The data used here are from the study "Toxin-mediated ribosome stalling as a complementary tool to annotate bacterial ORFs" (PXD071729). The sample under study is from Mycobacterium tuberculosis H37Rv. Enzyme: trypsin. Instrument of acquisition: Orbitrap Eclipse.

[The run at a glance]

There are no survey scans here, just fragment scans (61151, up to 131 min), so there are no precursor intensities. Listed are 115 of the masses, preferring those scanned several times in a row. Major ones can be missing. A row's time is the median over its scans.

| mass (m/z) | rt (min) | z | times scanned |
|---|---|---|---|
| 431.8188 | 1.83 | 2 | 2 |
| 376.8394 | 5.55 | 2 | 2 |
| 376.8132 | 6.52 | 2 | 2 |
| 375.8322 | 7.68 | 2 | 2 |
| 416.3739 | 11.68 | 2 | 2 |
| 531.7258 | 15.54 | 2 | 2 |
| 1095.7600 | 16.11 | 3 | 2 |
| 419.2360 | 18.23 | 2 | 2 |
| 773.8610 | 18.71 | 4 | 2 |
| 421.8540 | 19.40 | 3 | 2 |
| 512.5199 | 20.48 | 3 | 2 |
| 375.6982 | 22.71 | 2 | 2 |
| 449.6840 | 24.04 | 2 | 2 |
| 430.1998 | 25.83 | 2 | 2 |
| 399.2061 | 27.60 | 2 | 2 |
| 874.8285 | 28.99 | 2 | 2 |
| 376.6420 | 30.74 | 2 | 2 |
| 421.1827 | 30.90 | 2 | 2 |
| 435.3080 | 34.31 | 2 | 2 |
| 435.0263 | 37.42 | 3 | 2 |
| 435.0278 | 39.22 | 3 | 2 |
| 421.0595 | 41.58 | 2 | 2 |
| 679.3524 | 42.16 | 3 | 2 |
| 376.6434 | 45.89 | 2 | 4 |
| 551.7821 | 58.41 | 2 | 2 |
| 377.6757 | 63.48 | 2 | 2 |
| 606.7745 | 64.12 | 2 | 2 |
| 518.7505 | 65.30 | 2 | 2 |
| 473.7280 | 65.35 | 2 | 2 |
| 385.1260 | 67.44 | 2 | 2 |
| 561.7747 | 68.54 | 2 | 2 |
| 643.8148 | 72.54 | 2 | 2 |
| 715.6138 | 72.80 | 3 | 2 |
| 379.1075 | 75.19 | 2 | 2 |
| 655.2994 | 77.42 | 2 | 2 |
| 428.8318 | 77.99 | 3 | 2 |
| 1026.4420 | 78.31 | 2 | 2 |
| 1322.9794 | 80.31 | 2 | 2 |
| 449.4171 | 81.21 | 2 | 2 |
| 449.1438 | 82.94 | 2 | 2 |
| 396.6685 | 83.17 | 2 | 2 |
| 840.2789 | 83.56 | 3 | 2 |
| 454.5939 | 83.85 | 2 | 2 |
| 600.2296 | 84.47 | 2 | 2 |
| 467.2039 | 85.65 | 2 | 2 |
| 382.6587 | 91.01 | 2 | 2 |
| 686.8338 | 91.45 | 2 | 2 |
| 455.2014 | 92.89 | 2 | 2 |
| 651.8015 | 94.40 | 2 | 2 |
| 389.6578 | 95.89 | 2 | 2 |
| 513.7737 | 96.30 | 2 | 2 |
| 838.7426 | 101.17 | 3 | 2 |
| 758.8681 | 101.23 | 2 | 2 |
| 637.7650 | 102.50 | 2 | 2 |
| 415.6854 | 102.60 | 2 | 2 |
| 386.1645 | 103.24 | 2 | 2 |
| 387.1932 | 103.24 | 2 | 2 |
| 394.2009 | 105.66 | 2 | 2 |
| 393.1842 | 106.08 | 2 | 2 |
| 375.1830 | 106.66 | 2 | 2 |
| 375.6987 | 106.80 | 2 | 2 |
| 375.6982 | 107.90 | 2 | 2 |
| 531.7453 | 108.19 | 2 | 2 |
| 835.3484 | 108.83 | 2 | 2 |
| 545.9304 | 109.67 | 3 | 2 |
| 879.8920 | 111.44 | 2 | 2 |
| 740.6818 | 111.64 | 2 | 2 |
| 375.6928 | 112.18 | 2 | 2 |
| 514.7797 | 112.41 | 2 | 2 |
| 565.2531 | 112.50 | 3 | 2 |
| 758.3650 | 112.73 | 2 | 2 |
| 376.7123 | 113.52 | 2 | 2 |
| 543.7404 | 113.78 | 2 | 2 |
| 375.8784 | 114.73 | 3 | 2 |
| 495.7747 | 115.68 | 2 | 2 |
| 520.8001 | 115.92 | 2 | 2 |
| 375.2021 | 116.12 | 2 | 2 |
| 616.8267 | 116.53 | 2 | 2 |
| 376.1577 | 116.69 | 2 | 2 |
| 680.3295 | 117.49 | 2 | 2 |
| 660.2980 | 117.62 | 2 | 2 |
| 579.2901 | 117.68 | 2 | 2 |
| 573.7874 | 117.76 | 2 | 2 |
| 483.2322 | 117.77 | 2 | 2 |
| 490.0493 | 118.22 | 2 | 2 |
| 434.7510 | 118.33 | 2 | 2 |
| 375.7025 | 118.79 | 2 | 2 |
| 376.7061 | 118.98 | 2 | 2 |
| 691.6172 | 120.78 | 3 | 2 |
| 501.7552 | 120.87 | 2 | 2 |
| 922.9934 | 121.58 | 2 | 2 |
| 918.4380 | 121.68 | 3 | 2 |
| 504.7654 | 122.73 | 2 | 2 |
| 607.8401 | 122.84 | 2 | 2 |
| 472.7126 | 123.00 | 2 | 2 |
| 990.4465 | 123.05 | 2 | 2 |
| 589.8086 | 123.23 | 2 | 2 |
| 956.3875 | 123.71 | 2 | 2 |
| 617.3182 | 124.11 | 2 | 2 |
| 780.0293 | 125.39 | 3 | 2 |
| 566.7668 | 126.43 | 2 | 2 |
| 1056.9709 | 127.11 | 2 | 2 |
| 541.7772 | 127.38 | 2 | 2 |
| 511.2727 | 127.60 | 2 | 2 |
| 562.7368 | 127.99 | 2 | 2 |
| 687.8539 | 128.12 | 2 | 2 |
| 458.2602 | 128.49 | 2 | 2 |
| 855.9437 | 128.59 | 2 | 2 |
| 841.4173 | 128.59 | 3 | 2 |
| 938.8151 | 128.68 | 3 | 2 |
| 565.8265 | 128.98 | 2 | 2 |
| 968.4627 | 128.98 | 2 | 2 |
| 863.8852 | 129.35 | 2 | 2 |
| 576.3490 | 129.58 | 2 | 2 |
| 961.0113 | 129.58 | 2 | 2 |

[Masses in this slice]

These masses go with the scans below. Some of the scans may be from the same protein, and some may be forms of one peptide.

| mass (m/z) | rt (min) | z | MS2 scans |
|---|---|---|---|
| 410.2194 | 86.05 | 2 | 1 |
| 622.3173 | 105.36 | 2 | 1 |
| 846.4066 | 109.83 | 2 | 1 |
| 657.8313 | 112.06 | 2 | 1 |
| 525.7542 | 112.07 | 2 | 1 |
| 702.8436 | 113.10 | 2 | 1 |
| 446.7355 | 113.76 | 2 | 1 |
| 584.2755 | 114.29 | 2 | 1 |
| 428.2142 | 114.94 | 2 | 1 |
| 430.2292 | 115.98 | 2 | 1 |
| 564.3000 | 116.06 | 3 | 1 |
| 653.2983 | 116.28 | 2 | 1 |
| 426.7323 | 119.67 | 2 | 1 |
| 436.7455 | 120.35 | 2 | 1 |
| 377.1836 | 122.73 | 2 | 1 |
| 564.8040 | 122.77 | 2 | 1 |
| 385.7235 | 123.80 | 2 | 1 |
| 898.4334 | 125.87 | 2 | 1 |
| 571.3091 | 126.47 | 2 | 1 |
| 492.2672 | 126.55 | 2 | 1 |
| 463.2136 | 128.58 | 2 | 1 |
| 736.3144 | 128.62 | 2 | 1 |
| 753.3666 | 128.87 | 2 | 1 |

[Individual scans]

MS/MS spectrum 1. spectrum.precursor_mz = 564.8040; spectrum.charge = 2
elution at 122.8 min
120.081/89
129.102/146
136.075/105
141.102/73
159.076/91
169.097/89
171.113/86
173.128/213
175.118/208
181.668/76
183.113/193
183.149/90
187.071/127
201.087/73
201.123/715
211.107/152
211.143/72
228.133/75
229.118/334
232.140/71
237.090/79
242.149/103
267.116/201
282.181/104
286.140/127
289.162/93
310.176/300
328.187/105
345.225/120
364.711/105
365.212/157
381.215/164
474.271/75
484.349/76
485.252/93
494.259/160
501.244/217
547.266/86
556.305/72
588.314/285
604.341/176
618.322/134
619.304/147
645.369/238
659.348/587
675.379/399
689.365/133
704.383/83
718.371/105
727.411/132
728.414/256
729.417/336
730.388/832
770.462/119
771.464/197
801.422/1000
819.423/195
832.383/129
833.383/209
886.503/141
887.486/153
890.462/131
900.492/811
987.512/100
Candidates, best first: {"EVVAAANELGR": "very high"}
From: Probable enoyl-CoA hydratase EchA17 (echA17, P9WNN3)
Peak assignments: 171.113 = int VA, 175.118 = y1+, 201.123 = a2+, 211.107 = b2-H2O+, 229.118 = b2+, 232.140 = y2+, 242.149 = int VAA, 310.176 = b3-H2O+, 328.187 = b3+, 345.225 = y3+, 381.215 = b4-H2O+, 474.271 = y4+, 588.314 = y5+, 659.348 = y6+, 730.388 = y7+, 801.422 = y8+, 900.492 = y9+

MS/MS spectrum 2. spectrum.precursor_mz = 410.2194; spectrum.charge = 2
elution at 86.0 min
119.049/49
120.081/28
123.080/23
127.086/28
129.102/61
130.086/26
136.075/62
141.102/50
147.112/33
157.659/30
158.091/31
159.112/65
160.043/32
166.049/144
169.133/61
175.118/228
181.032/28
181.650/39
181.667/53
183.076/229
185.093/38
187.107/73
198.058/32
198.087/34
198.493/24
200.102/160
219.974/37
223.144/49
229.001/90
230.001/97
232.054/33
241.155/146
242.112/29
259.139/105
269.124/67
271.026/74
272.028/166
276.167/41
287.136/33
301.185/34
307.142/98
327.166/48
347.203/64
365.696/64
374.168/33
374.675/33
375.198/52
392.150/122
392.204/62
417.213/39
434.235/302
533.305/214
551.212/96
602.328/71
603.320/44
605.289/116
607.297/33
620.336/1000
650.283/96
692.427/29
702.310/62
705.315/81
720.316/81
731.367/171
Candidates, best first: {"AQSVSATR": "very high"}
From: Large ribosomal subunit protein uL18 (rplR, P9WHD1)
Peak assignments: 158.091 = y1-NH3+, 159.112 = int SV-CO, 175.118 = y1+, 183.076 = b2-NH3+, 187.107 = int SV, 200.102 = b2+, 259.139 = a3+, 269.124 = b3-H2O+, 276.167 = y2+, 287.136 = b3+, 347.203 = y3+, 365.696 = y7-H2O++, 417.213 = y4-NH3+, 434.235 = y4+, 533.305 = y5+, 602.328 = y6-H2O+, 620.336 = y6+, 731.367 = y7-NH3+

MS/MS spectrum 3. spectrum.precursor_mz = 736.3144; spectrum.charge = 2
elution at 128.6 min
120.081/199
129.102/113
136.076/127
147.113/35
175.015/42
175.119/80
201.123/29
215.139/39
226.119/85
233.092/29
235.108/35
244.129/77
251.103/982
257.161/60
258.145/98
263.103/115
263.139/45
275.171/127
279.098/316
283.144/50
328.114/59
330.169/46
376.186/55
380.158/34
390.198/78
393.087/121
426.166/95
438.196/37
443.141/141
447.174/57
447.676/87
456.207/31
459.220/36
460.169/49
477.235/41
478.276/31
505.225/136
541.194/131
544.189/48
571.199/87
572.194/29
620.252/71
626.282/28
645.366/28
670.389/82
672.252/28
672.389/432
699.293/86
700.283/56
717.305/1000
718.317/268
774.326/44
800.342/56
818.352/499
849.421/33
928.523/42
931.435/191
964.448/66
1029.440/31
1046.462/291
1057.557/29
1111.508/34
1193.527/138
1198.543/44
Candidates, best first: {"DYFDLTPDDDQK": "very high"}
From: Probable acyl-CoA dehydrogenase FadE24 (fadE24, P95187)
Peak assignments: 120.081 = imm F, 129.102 = y1-H2O+, 136.076 = imm Y, 147.113 = y1+, 215.139 = int LT, 235.108 = int FD-CO, 251.103 = a2+, 257.161 = y2-H2O+, 258.145 = y2-NH3+, 263.103 = int FD, 275.171 = y2+, 279.098 = b2+, 328.114 = int PDD, 376.186 = int FDL, 390.198 = y3+, 426.166 = b3+, 443.141 = int PDDD, 477.235 = int FDLT, 505.225 = y4+, 541.194 = b4+, 571.199 = int PDDDQ, 620.252 = y5+, 699.293 = y6-H2O+, 700.283 = y6-NH3+, 717.305 = y6+, 800.342 = y7-H2O+, 818.352 = y7+, 931.435 = y8+, 1029.440 = y9-NH3+, 1046.462 = y9+, 1193.527 = y10+
Probably mixed in: C[Carbamidomethyl]NSFDANADGFVR [z=2] - 175.119 = y1+, 478.276 = y4+, 849.421 = y8+, 964.448 = y9+, 1198.543 = y11+

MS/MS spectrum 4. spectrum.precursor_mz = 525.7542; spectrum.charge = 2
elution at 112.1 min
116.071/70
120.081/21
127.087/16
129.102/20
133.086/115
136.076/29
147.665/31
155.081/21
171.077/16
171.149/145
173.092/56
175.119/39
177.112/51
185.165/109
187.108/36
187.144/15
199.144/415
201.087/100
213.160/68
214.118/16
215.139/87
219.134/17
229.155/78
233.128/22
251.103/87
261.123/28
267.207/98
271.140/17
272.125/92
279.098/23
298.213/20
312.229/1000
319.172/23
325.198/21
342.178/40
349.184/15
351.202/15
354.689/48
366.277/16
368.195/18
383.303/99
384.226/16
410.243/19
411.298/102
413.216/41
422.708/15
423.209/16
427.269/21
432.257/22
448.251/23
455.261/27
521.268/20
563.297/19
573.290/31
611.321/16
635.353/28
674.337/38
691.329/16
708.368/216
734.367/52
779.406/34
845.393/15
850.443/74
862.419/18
Candidates, best first: {"STQGNMISGR": "high"}
From: Proteasome subunit beta (prcB, P9WHT9)
Peak assignments: 171.077 = b2-H2O+, 175.119 = y1+, 319.172 = y3+, 422.708 = y8-H2O++, 423.209 = y8-H2O++ M+1, 432.257 = y4+, 563.297 = y5+, 734.367 = y7+, 845.393 = y8-NH3+, 862.419 = y8+
Probably mixed in: AEAAPYVSSR [z=2] - 201.087 = b2+, 272.125 = b3+, 349.184 = y3+, 448.251 = y4+, 708.368 = y6+, 779.406 = y7+, 850.443 = y8+

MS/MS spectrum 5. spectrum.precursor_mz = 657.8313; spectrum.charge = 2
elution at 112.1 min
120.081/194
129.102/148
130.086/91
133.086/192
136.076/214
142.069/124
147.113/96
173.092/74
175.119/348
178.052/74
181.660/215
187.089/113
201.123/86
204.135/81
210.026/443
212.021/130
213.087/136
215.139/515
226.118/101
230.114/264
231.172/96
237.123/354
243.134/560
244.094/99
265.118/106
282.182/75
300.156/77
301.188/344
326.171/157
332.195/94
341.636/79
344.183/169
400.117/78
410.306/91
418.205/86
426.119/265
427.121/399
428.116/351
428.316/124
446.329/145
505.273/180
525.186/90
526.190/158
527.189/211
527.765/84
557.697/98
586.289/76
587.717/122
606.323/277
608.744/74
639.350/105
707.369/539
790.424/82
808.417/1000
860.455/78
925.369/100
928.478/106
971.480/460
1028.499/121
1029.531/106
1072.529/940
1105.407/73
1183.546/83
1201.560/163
Candidates, best first: {"IETYTTTTTGAR": "very high"}
From: Putative trans-acting enoyl reductase Rv2449c (Rv2449c, O53176)
Peak assignments: 136.076 = imm Y, 175.119 = y1+, 215.139 = a2+, 230.114 = int TGA, 237.123 = int TY-CO, 243.134 = b2+, 265.118 = int TY, 326.171 = b3-H2O+, 344.183 = b3+, 505.273 = y5+, 527.765 = y10-H2O++, 606.323 = y6+, 707.369 = y7+, 808.417 = y8+, 971.480 = y9+, 1072.529 = y10+, 1201.560 = y11+

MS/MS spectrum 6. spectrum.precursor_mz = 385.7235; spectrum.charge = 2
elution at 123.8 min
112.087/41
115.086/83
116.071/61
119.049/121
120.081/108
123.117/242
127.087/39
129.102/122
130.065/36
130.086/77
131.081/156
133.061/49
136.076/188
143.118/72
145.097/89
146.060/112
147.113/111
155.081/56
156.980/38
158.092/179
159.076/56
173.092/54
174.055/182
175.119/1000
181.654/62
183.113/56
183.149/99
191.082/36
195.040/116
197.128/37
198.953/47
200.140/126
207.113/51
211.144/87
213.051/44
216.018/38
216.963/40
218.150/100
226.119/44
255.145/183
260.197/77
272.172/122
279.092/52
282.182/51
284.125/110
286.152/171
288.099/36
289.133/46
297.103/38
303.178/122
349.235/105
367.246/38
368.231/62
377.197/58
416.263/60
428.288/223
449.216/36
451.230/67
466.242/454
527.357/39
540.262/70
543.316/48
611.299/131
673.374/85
Candidates, best first: {"NIPADIK": "high"}
From: Conserved protein (Rv2054, O86353)
Peak assignments: 129.102 = y1-H2O+, 130.086 = y1-NH3+, 147.113 = y1+, 200.140 = a2+, 260.197 = y2+, 543.316 = y5+

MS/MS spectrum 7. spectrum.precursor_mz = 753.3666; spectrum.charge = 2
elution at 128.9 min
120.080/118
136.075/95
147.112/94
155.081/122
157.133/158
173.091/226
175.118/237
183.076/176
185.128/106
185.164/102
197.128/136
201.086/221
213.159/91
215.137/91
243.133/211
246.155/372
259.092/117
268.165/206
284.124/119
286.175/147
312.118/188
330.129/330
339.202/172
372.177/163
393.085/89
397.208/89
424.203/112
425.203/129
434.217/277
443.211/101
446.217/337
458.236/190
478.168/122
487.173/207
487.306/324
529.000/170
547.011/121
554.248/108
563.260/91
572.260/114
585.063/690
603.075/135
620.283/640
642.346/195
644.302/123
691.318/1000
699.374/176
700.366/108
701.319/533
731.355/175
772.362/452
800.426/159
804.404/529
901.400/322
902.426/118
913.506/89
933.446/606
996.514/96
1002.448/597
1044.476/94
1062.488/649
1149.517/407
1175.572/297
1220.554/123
Candidates, best first: {"ALTAFTEAGGEPDAR": "very high"}
From: Probable transcriptional regulatory protein (Rv1404, P71672)
Peak assignments: 120.080 = imm F, 157.133 = a2+, 175.118 = y1+, 185.128 = b2+, 246.155 = y2+, 268.165 = b3-H2O+, 284.124 = int GEP, 286.175 = b3+, 339.202 = b4-H2O+, 458.236 = y4+, 644.302 = y6+, 701.319 = y7+, 772.362 = y8+, 901.400 = y9+, 1002.448 = y10+, 1149.517 = y11+, 1220.554 = y12+

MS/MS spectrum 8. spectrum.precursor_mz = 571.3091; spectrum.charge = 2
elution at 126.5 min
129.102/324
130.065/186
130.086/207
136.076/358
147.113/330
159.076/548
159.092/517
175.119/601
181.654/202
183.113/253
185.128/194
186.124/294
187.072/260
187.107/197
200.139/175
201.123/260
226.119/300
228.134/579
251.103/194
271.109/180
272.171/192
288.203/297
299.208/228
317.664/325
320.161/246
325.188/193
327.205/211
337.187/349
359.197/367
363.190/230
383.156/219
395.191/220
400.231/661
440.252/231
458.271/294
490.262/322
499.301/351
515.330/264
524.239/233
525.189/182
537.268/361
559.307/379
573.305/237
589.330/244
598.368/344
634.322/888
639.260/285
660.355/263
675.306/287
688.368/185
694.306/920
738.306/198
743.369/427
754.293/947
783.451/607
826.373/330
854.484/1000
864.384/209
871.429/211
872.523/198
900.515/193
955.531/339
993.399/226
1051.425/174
Candidates, best first: {"WTAGQVVPQR": "very high"}
From: Mycobacterial cidal antitoxin MbcA (mbcA, P9WLP7)
Peak assignments: 159.092 = imm W, 175.119 = y1+, 325.188 = int VPQ, 327.205 = int QVV, 400.231 = y3+, 499.301 = y4+, 598.368 = y5+, 783.451 = y7+, 854.484 = y8+, 955.531 = y9+

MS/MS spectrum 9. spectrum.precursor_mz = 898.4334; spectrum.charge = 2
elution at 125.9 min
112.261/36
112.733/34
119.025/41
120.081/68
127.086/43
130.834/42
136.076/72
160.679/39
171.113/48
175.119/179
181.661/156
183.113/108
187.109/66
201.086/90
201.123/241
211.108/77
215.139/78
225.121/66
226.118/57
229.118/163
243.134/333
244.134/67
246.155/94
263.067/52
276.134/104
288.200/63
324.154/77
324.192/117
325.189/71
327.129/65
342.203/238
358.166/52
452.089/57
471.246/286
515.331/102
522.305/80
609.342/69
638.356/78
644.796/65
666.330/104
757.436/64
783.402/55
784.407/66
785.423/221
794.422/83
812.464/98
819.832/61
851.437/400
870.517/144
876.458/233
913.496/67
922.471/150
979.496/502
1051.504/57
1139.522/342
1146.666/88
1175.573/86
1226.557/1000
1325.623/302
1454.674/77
Candidates, best first: {"EVLEVSC[Carbamidomethyl]GAGGGASYIAR": "very high"}
From: Probable methyltransferase (Rv1523, Q50584)
Peak assignments: 136.076 = imm Y, 175.119 = y1+, 187.109 = int VS, 201.123 = a2+, 211.108 = b2-H2O+, 215.139 = int LE-CO, 225.121 = int LE-H2O, 229.118 = b2+, 243.134 = int LE, 246.155 = y2+, 324.192 = b3-H2O+, 342.203 = b3+, 471.246 = b4+, 522.305 = y4+, 609.342 = y5+, 794.422 = y8+, 851.437 = y9+, 922.471 = y10+, 979.496 = y11+, 1139.522 = y12+, 1226.557 = y13+, 1325.623 = y14+, 1454.674 = y15+

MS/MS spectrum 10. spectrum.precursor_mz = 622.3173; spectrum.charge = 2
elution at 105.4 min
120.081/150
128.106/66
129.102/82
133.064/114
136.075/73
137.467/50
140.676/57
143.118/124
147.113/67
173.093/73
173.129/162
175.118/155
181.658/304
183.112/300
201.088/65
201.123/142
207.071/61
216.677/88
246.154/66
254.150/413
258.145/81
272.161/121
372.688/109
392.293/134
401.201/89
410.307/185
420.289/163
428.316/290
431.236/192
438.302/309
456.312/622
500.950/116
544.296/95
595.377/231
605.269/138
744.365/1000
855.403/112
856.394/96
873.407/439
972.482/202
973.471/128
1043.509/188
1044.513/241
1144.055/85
Candidates, best first: {"VTAVEPTDQGAR": "very high"}
From: Mce-family protein Mce1F (mce1F, L0T2W6)
Peak assignments: 173.093 = int TA, 173.129 = a2+, 175.118 = y1+, 183.112 = b2-H2O+, 201.123 = b2+, 246.154 = y2+, 254.150 = b3-H2O+, 272.161 = b3+, 372.688 = y7++, 401.201 = int TAVE, 431.236 = y4+, 744.365 = y7+, 855.403 = y8-H2O+, 856.394 = y8-NH3+, 873.407 = y8+, 972.482 = y9+, 1043.509 = y10+, 1044.513 = y10+ M+1

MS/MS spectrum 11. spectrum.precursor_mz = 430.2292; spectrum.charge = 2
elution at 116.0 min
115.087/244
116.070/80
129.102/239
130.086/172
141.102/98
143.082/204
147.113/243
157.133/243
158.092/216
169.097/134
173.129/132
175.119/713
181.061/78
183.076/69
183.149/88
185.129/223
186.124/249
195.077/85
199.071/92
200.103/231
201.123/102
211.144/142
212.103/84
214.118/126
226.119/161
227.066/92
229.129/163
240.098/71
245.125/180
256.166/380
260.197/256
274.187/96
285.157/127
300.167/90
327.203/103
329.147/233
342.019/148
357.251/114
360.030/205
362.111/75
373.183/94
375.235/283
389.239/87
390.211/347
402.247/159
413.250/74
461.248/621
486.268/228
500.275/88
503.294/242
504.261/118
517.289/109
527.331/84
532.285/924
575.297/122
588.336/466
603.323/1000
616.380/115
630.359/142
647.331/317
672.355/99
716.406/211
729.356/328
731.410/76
Candidates, best first: {"DGVAQELK": "high"}
From: Dihydrolipoyl dehydrogenase (lpdC, P9WHH9)
Peak assignments: 129.102 = y1-H2O+, 130.086 = y1-NH3+, 147.113 = y1+, 260.197 = y2+, 389.239 = y3+, 500.275 = y4-NH3+, 588.336 = y5+

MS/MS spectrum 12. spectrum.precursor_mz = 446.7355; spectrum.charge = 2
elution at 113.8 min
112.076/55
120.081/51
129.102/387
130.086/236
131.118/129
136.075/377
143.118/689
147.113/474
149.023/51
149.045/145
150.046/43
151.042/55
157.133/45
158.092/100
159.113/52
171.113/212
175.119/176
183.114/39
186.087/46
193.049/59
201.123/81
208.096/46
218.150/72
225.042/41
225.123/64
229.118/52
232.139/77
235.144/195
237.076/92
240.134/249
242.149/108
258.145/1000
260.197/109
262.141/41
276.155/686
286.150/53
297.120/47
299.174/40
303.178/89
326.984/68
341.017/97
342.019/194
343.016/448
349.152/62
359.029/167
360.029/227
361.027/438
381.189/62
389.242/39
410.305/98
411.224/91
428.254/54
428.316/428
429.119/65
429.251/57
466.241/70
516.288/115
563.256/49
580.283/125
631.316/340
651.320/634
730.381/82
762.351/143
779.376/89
Candidates, best first: none found

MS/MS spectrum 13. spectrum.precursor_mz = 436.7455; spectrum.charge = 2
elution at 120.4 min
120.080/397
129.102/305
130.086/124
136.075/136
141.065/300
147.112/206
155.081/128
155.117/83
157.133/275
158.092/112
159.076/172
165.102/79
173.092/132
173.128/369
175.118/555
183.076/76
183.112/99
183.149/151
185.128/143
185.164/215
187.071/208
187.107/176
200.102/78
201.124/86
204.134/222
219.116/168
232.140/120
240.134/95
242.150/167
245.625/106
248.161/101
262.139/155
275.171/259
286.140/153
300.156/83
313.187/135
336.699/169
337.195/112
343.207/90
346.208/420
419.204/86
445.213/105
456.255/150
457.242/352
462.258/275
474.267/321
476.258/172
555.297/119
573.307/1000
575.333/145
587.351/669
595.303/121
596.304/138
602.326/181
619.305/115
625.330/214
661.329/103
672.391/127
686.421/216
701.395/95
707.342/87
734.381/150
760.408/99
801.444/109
Candidates, best first: {"ADVLQAAGK": "very high"}
From: Probable oxidoreductase (Rv3777, P72043)
Peak assignments: 129.102 = y1-H2O+, 130.086 = y1-NH3+, 147.112 = y1+, 159.076 = a2+, 187.071 = b2+, 187.107 = y2-NH3+, 200.102 = int AAG, 204.134 = y2+, 275.171 = y3+, 286.140 = b3+, 313.187 = int LQA, 346.208 = y4+, 457.242 = y5-NH3+, 474.267 = y5+, 587.351 = y6+, 686.421 = y7+, 801.444 = y8+

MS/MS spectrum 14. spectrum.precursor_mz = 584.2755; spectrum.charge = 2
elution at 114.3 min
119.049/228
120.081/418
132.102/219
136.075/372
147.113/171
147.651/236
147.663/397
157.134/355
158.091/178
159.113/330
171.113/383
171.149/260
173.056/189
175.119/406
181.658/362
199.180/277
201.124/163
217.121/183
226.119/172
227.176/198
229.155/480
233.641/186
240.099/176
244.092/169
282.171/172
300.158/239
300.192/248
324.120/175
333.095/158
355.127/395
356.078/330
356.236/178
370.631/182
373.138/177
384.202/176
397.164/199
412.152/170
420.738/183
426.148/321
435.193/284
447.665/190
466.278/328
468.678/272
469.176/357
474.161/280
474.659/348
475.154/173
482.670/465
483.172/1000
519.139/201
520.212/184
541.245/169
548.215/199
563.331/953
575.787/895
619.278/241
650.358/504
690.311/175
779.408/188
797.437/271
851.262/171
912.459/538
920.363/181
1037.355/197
Candidates, best first: {"DGAEFVIPTMS picked at isotope +1": "moderate"}
From: methylmalonate-semialdehyde dehydrogenase (CoA acylating) (mmsA, O53816), if the peptide is right
Peak assignments: 120.081 = imm F, 173.056 = b2+, 244.092 = b3+, 355.127 = b4-H2O+, 373.138 = b4+, 435.193 = y4+, 520.212 = b5+, 619.278 = b6+, 912.459 = b9-H2O+

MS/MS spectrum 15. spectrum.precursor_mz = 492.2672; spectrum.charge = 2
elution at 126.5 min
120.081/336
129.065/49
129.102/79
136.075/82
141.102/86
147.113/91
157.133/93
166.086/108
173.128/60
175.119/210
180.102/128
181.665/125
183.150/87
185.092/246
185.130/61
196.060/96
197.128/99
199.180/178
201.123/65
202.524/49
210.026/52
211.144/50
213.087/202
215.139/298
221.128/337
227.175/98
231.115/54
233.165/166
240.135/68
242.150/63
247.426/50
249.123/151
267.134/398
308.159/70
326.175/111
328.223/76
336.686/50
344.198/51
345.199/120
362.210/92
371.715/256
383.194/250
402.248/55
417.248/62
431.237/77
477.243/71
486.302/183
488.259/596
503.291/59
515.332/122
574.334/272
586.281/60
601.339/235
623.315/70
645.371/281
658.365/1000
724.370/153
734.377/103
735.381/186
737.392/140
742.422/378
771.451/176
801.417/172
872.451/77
Candidates, best first: {"DPLGIGAANR": "very high"}
From: Conserved protein (Rv2054, O86353)
Peak assignments: 175.119 = y1+, 185.092 = a2+, 213.087 = b2+, 242.150 = int IGA, 308.159 = b3-H2O+, 326.175 = b3+, 383.194 = b4+, 431.237 = y4+, 488.259 = y5+, 601.339 = y6+, 658.365 = y7+, 771.451 = y8+

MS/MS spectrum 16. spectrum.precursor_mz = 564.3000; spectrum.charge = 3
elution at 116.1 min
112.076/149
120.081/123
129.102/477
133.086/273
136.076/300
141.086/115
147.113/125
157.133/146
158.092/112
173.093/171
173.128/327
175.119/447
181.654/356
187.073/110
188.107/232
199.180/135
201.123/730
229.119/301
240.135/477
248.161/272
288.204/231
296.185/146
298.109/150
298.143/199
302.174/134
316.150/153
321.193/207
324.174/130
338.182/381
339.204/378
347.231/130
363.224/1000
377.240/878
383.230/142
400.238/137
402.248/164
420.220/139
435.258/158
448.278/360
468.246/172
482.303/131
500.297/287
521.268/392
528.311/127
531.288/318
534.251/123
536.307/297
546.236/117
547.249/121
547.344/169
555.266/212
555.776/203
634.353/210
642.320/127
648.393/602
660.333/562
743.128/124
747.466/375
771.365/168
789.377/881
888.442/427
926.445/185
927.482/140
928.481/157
Candidates, best first: {"VESIADGGSQVTVTVTK": "very high"}
From: Dihydrolipoyl dehydrogenase (lpdC, P9WHH9)
Peak assignments: 129.102 = y1-H2O+, 147.113 = y1+, 201.123 = a2+, 229.119 = b2+, 248.161 = y2+, 298.143 = b3-H2O+, 316.150 = b3+, 347.231 = y3+, 448.278 = y4+, 547.344 = y5+, 648.393 = y6+, 747.466 = y7+

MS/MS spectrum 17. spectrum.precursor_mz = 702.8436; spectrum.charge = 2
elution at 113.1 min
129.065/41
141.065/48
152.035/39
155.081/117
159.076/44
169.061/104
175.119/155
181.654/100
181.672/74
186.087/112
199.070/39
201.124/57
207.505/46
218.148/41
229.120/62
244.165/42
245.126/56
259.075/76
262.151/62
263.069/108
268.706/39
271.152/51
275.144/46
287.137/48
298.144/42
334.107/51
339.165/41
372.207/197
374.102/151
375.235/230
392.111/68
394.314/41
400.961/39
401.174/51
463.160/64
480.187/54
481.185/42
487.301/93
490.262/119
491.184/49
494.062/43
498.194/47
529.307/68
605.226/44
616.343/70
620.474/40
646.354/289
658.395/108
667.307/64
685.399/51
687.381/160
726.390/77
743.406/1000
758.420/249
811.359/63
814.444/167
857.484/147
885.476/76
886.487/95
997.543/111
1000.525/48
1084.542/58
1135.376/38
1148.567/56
Candidates, best first: {"DDIGM[Oxidation]VAASPVASR": "very high"}
From: ESX-3 secretion system protein EccA3 (eccA3, P9WPI3)
Peak assignments: 175.119 = y1+, 245.126 = y2-NH3+, 262.151 = y2+, 529.307 = y5+, 616.343 = y6+, 687.381 = y7+, 758.420 = y8+, 857.484 = y9+, 997.543 = y11-CH4SO+

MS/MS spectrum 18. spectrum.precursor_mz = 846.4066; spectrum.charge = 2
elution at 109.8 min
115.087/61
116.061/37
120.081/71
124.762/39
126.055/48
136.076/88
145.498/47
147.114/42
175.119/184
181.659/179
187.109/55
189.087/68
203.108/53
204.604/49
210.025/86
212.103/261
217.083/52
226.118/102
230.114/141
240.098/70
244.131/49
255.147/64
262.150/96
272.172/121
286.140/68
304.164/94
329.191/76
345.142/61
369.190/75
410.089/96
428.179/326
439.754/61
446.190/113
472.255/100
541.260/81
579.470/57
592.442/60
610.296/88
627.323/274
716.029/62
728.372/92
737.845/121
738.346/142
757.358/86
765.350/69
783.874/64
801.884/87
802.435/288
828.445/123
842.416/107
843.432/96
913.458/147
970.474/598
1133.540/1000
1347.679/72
Candidates, best first: {"SEQTIYGANTPGGSGPR": "very high"}
From: 3-methyl-2-oxobutanoate hydroxymethyltransferase (panB, P9WIL7)
Peak assignments: 136.076 = imm Y, 175.119 = y1+, 189.087 = a2+, 212.103 = int PGG, 217.083 = b2+, 230.114 = int QT, 255.147 = y2-NH3+, 272.172 = y2+, 329.191 = y3+, 345.142 = b3+, 428.179 = b4-H2O+, 446.190 = b4+, 541.260 = b5-H2O+, 610.296 = y7-NH3+, 627.323 = y7+, 728.372 = y8+, 842.416 = y9+, 913.458 = y10+, 970.474 = y11+, 1133.540 = y12+, 1347.679 = y14+

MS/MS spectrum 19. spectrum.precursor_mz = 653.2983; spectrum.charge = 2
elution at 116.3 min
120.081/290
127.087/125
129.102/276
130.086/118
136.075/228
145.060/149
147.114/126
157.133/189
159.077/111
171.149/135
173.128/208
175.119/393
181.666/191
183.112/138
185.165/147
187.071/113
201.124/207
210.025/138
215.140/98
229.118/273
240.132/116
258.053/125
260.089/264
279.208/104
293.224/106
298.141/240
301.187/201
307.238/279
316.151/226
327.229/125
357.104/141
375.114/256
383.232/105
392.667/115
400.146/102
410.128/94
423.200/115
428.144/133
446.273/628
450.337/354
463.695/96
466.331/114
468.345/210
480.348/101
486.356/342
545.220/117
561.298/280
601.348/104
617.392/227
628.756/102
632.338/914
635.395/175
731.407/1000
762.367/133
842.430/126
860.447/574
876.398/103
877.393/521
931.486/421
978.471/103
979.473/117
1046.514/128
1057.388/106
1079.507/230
Candidates, best first: {"SGDDAEVADGLTR": "very high"}
From: DUF3263 domain-containing protein (Rv0430, P96276)
Peak assignments: 145.060 = b2+, 175.119 = y1+, 260.089 = b3+, 357.104 = b4-H2O+, 375.114 = b4+, 428.144 = b5-H2O+, 446.273 = y4+, 561.298 = y5+, 632.338 = y6+, 731.407 = y7+, 860.447 = y8+, 931.486 = y9+, 1046.514 = y10+

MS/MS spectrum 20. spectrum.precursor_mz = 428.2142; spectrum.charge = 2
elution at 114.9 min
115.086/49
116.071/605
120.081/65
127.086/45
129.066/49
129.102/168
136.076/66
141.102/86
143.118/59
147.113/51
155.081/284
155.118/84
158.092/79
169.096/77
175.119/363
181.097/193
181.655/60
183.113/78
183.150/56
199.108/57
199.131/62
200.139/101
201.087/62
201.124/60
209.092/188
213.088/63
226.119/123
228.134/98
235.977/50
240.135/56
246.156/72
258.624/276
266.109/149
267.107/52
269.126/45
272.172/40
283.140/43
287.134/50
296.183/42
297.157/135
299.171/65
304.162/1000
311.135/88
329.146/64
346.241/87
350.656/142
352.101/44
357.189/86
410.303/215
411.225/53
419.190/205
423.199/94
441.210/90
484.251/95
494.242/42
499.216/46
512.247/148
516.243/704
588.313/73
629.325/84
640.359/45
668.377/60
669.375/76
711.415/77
Candidates, best first: {"EPIPDER": "very high"}
From: Putative Rieske 2Fe-2S iron-sulfur protein Rv3818 (Rv3818, P9WH21)
Peak assignments: 158.092 = y1-NH3+, 175.119 = y1+, 199.108 = a2+, 209.092 = b2-H2O+, 258.624 = y4++, 287.134 = y2-NH3+, 304.162 = y2+, 419.190 = y3+, 499.216 = y4-NH3+, 516.243 = y4+, 629.325 = y5+

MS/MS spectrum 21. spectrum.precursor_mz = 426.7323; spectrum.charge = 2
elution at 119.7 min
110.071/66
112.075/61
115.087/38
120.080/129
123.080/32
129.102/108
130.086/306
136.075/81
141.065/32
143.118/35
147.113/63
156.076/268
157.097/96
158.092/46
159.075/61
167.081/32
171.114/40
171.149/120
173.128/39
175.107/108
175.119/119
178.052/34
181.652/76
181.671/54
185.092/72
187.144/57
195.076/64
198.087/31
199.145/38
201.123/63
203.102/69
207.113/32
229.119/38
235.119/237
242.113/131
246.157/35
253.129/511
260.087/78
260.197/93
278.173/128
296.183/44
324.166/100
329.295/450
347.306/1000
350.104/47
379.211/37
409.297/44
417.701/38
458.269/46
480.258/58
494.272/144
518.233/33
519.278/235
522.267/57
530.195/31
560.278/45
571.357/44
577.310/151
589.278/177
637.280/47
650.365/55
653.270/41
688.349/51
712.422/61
Candidates, best first: {"TTGVGLAPH": "very high"}
From: Probable acyl-CoA dehydrogenase FadE24 (fadE24, P95187)
Peak assignments: 110.071 = imm H, 156.076 = y1+, 175.107 = a2+, 185.092 = b2-H2O+, 203.102 = b2+, 235.119 = y2-H2O+, 242.113 = b3-H2O+, 253.129 = y2+, 324.166 = y3+, 494.272 = y5+, 650.365 = y7+

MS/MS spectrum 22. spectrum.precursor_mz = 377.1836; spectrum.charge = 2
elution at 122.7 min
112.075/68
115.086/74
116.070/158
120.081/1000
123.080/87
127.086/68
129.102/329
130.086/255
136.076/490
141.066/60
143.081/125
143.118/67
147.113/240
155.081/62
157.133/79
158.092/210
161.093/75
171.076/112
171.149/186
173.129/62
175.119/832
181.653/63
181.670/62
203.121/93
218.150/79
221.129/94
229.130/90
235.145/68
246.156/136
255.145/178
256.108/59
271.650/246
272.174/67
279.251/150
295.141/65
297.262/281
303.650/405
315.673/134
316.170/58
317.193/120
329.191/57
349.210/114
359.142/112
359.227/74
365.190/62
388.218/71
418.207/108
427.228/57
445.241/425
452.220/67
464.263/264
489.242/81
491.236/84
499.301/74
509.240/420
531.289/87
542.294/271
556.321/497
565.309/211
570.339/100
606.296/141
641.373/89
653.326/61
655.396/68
Candidates, best first: {"FPGSM[Oxidation]AK": "very high"}
From: Conserved protein (Rv1156, O06554)
Peak assignments: 120.081 = imm F, 129.102 = y1-H2O+, 130.086 = y1-NH3+, 147.113 = y1+, 218.150 = y2+, 271.650 = y6-CH4SO++, 295.141 = y6-NH3++, 303.650 = y6++, 365.190 = y3+, 388.218 = y4-CH4SO+, 445.241 = y5-CH4SO+, 452.220 = y4+, 491.236 = y5-H2O+, 509.240 = y5+, 542.294 = y6-CH4SO+, 606.296 = y6+
Probably mixed in: LAAAVPGR [z=2] - 175.119 = y1+, 329.191 = y3+, 499.301 = y5+, 570.339 = y6+, 641.373 = y7+

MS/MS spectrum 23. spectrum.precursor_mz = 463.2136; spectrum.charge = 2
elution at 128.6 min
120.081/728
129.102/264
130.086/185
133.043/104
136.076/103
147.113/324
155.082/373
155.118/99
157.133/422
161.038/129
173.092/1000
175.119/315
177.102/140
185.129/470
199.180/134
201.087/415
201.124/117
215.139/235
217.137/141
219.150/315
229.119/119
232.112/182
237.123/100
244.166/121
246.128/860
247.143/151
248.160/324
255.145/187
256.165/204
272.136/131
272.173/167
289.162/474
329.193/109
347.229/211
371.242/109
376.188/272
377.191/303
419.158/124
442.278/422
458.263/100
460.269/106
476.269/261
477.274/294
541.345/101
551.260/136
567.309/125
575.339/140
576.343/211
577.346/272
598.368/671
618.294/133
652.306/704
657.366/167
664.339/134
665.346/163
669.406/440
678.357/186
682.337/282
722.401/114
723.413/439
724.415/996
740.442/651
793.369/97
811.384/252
Candidates, best first: {"C[Carbamidomethyl]ITFDNR": "very high"}
From: Putative non-heme bromoperoxidase BpoC (bpoC, P9WNH1)
Peak assignments: 120.081 = imm F, 133.043 = a1+, 175.119 = y1+, 246.128 = a2+, 272.136 = y2-NH3+, 289.162 = y2+, 551.260 = y4+, 652.306 = y5+
Probably mixed in: LAAAGVAVPR [z=2] - 185.129 = b2+, 256.165 = b3+, 272.173 = y2+, 371.242 = y3+, 442.278 = y4+, 541.345 = y5+, 598.368 = y6+, 669.406 = y7+, 740.442 = y8+

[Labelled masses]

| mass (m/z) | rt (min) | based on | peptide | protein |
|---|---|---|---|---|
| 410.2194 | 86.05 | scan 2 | AQSVSATR | rplR |
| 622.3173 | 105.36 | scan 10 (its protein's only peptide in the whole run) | VTAVEPTDQGAR | mce1F (rests on one peptide) |
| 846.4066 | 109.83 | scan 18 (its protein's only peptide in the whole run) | SEQTIYGANTPGGSGPR | panB (rests on one peptide) |
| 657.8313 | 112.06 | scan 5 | IETYTTTTTGAR | Rv2449c |
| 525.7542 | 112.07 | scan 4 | STQGNMISGR | prcB |
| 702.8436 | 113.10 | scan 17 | DDIGM[Oxidation]VAASPVASR | eccA3 |
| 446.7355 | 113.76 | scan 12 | no label | - |
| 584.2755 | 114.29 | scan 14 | DGAEFVIPTMS picked at isotope +1 (uncertain) | mmsA, if the peptide is right |
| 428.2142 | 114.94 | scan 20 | EPIPDER | Rv3818 |
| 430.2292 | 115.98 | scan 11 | DGVAQELK | lpdC |
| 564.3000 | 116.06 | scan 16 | VESIADGGSQVTVTVTK | lpdC |
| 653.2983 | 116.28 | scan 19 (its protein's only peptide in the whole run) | SGDDAEVADGLTR | DUF3263 domain-containing protein (P96276) (rests on one peptide) |
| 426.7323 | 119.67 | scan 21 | TTGVGLAPH | fadE24 |
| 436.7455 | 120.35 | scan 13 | ADVLQAAGK | Probable oxidoreductase (P72043) |
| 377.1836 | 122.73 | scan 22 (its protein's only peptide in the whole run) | FPGSM[Oxidation]AK | Conserved protein (O06554) (rests on one peptide) |
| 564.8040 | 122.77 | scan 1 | EVVAAANELGR | echA17 |
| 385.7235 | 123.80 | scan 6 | NIPADIK | Conserved protein (O86353) |
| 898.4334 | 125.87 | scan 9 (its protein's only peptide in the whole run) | EVLEVSC[Carbamidomethyl]GAGGGASYIAR | Probable methyltransferase (Q50584) (rests on one peptide) |
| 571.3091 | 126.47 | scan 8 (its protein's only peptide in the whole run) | WTAGQVVPQR | mbcA (rests on one peptide) |
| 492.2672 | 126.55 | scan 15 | DPLGIGAANR | Conserved protein (O86353) |
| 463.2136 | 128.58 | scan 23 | C[Carbamidomethyl]ITFDNR | bpoC |
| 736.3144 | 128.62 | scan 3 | DYFDLTPDDDQK | fadE24 |
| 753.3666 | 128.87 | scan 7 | ALTAFTEAGGEPDAR | Probable transcriptional regulatory protein (P71672) |

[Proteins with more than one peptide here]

- Scans 3 and 21: 2 peptides of Probable acyl-CoA dehydrogenase FadE24 (fadE24, P95187). These scans cover residues 24-32 and 103-114 of its 468 residues.
- Scans 6 and 15: 2 peptides of Conserved protein (Rv2054, O86353). These scans cover residues 159-168 and 177-183 of its 237 residues.
- Scans 11 and 16: 2 peptides of Dihydrolipoyl dehydrogenase (lpdC, P9WHH9). These scans cover residues 235-259 of its 464 residues.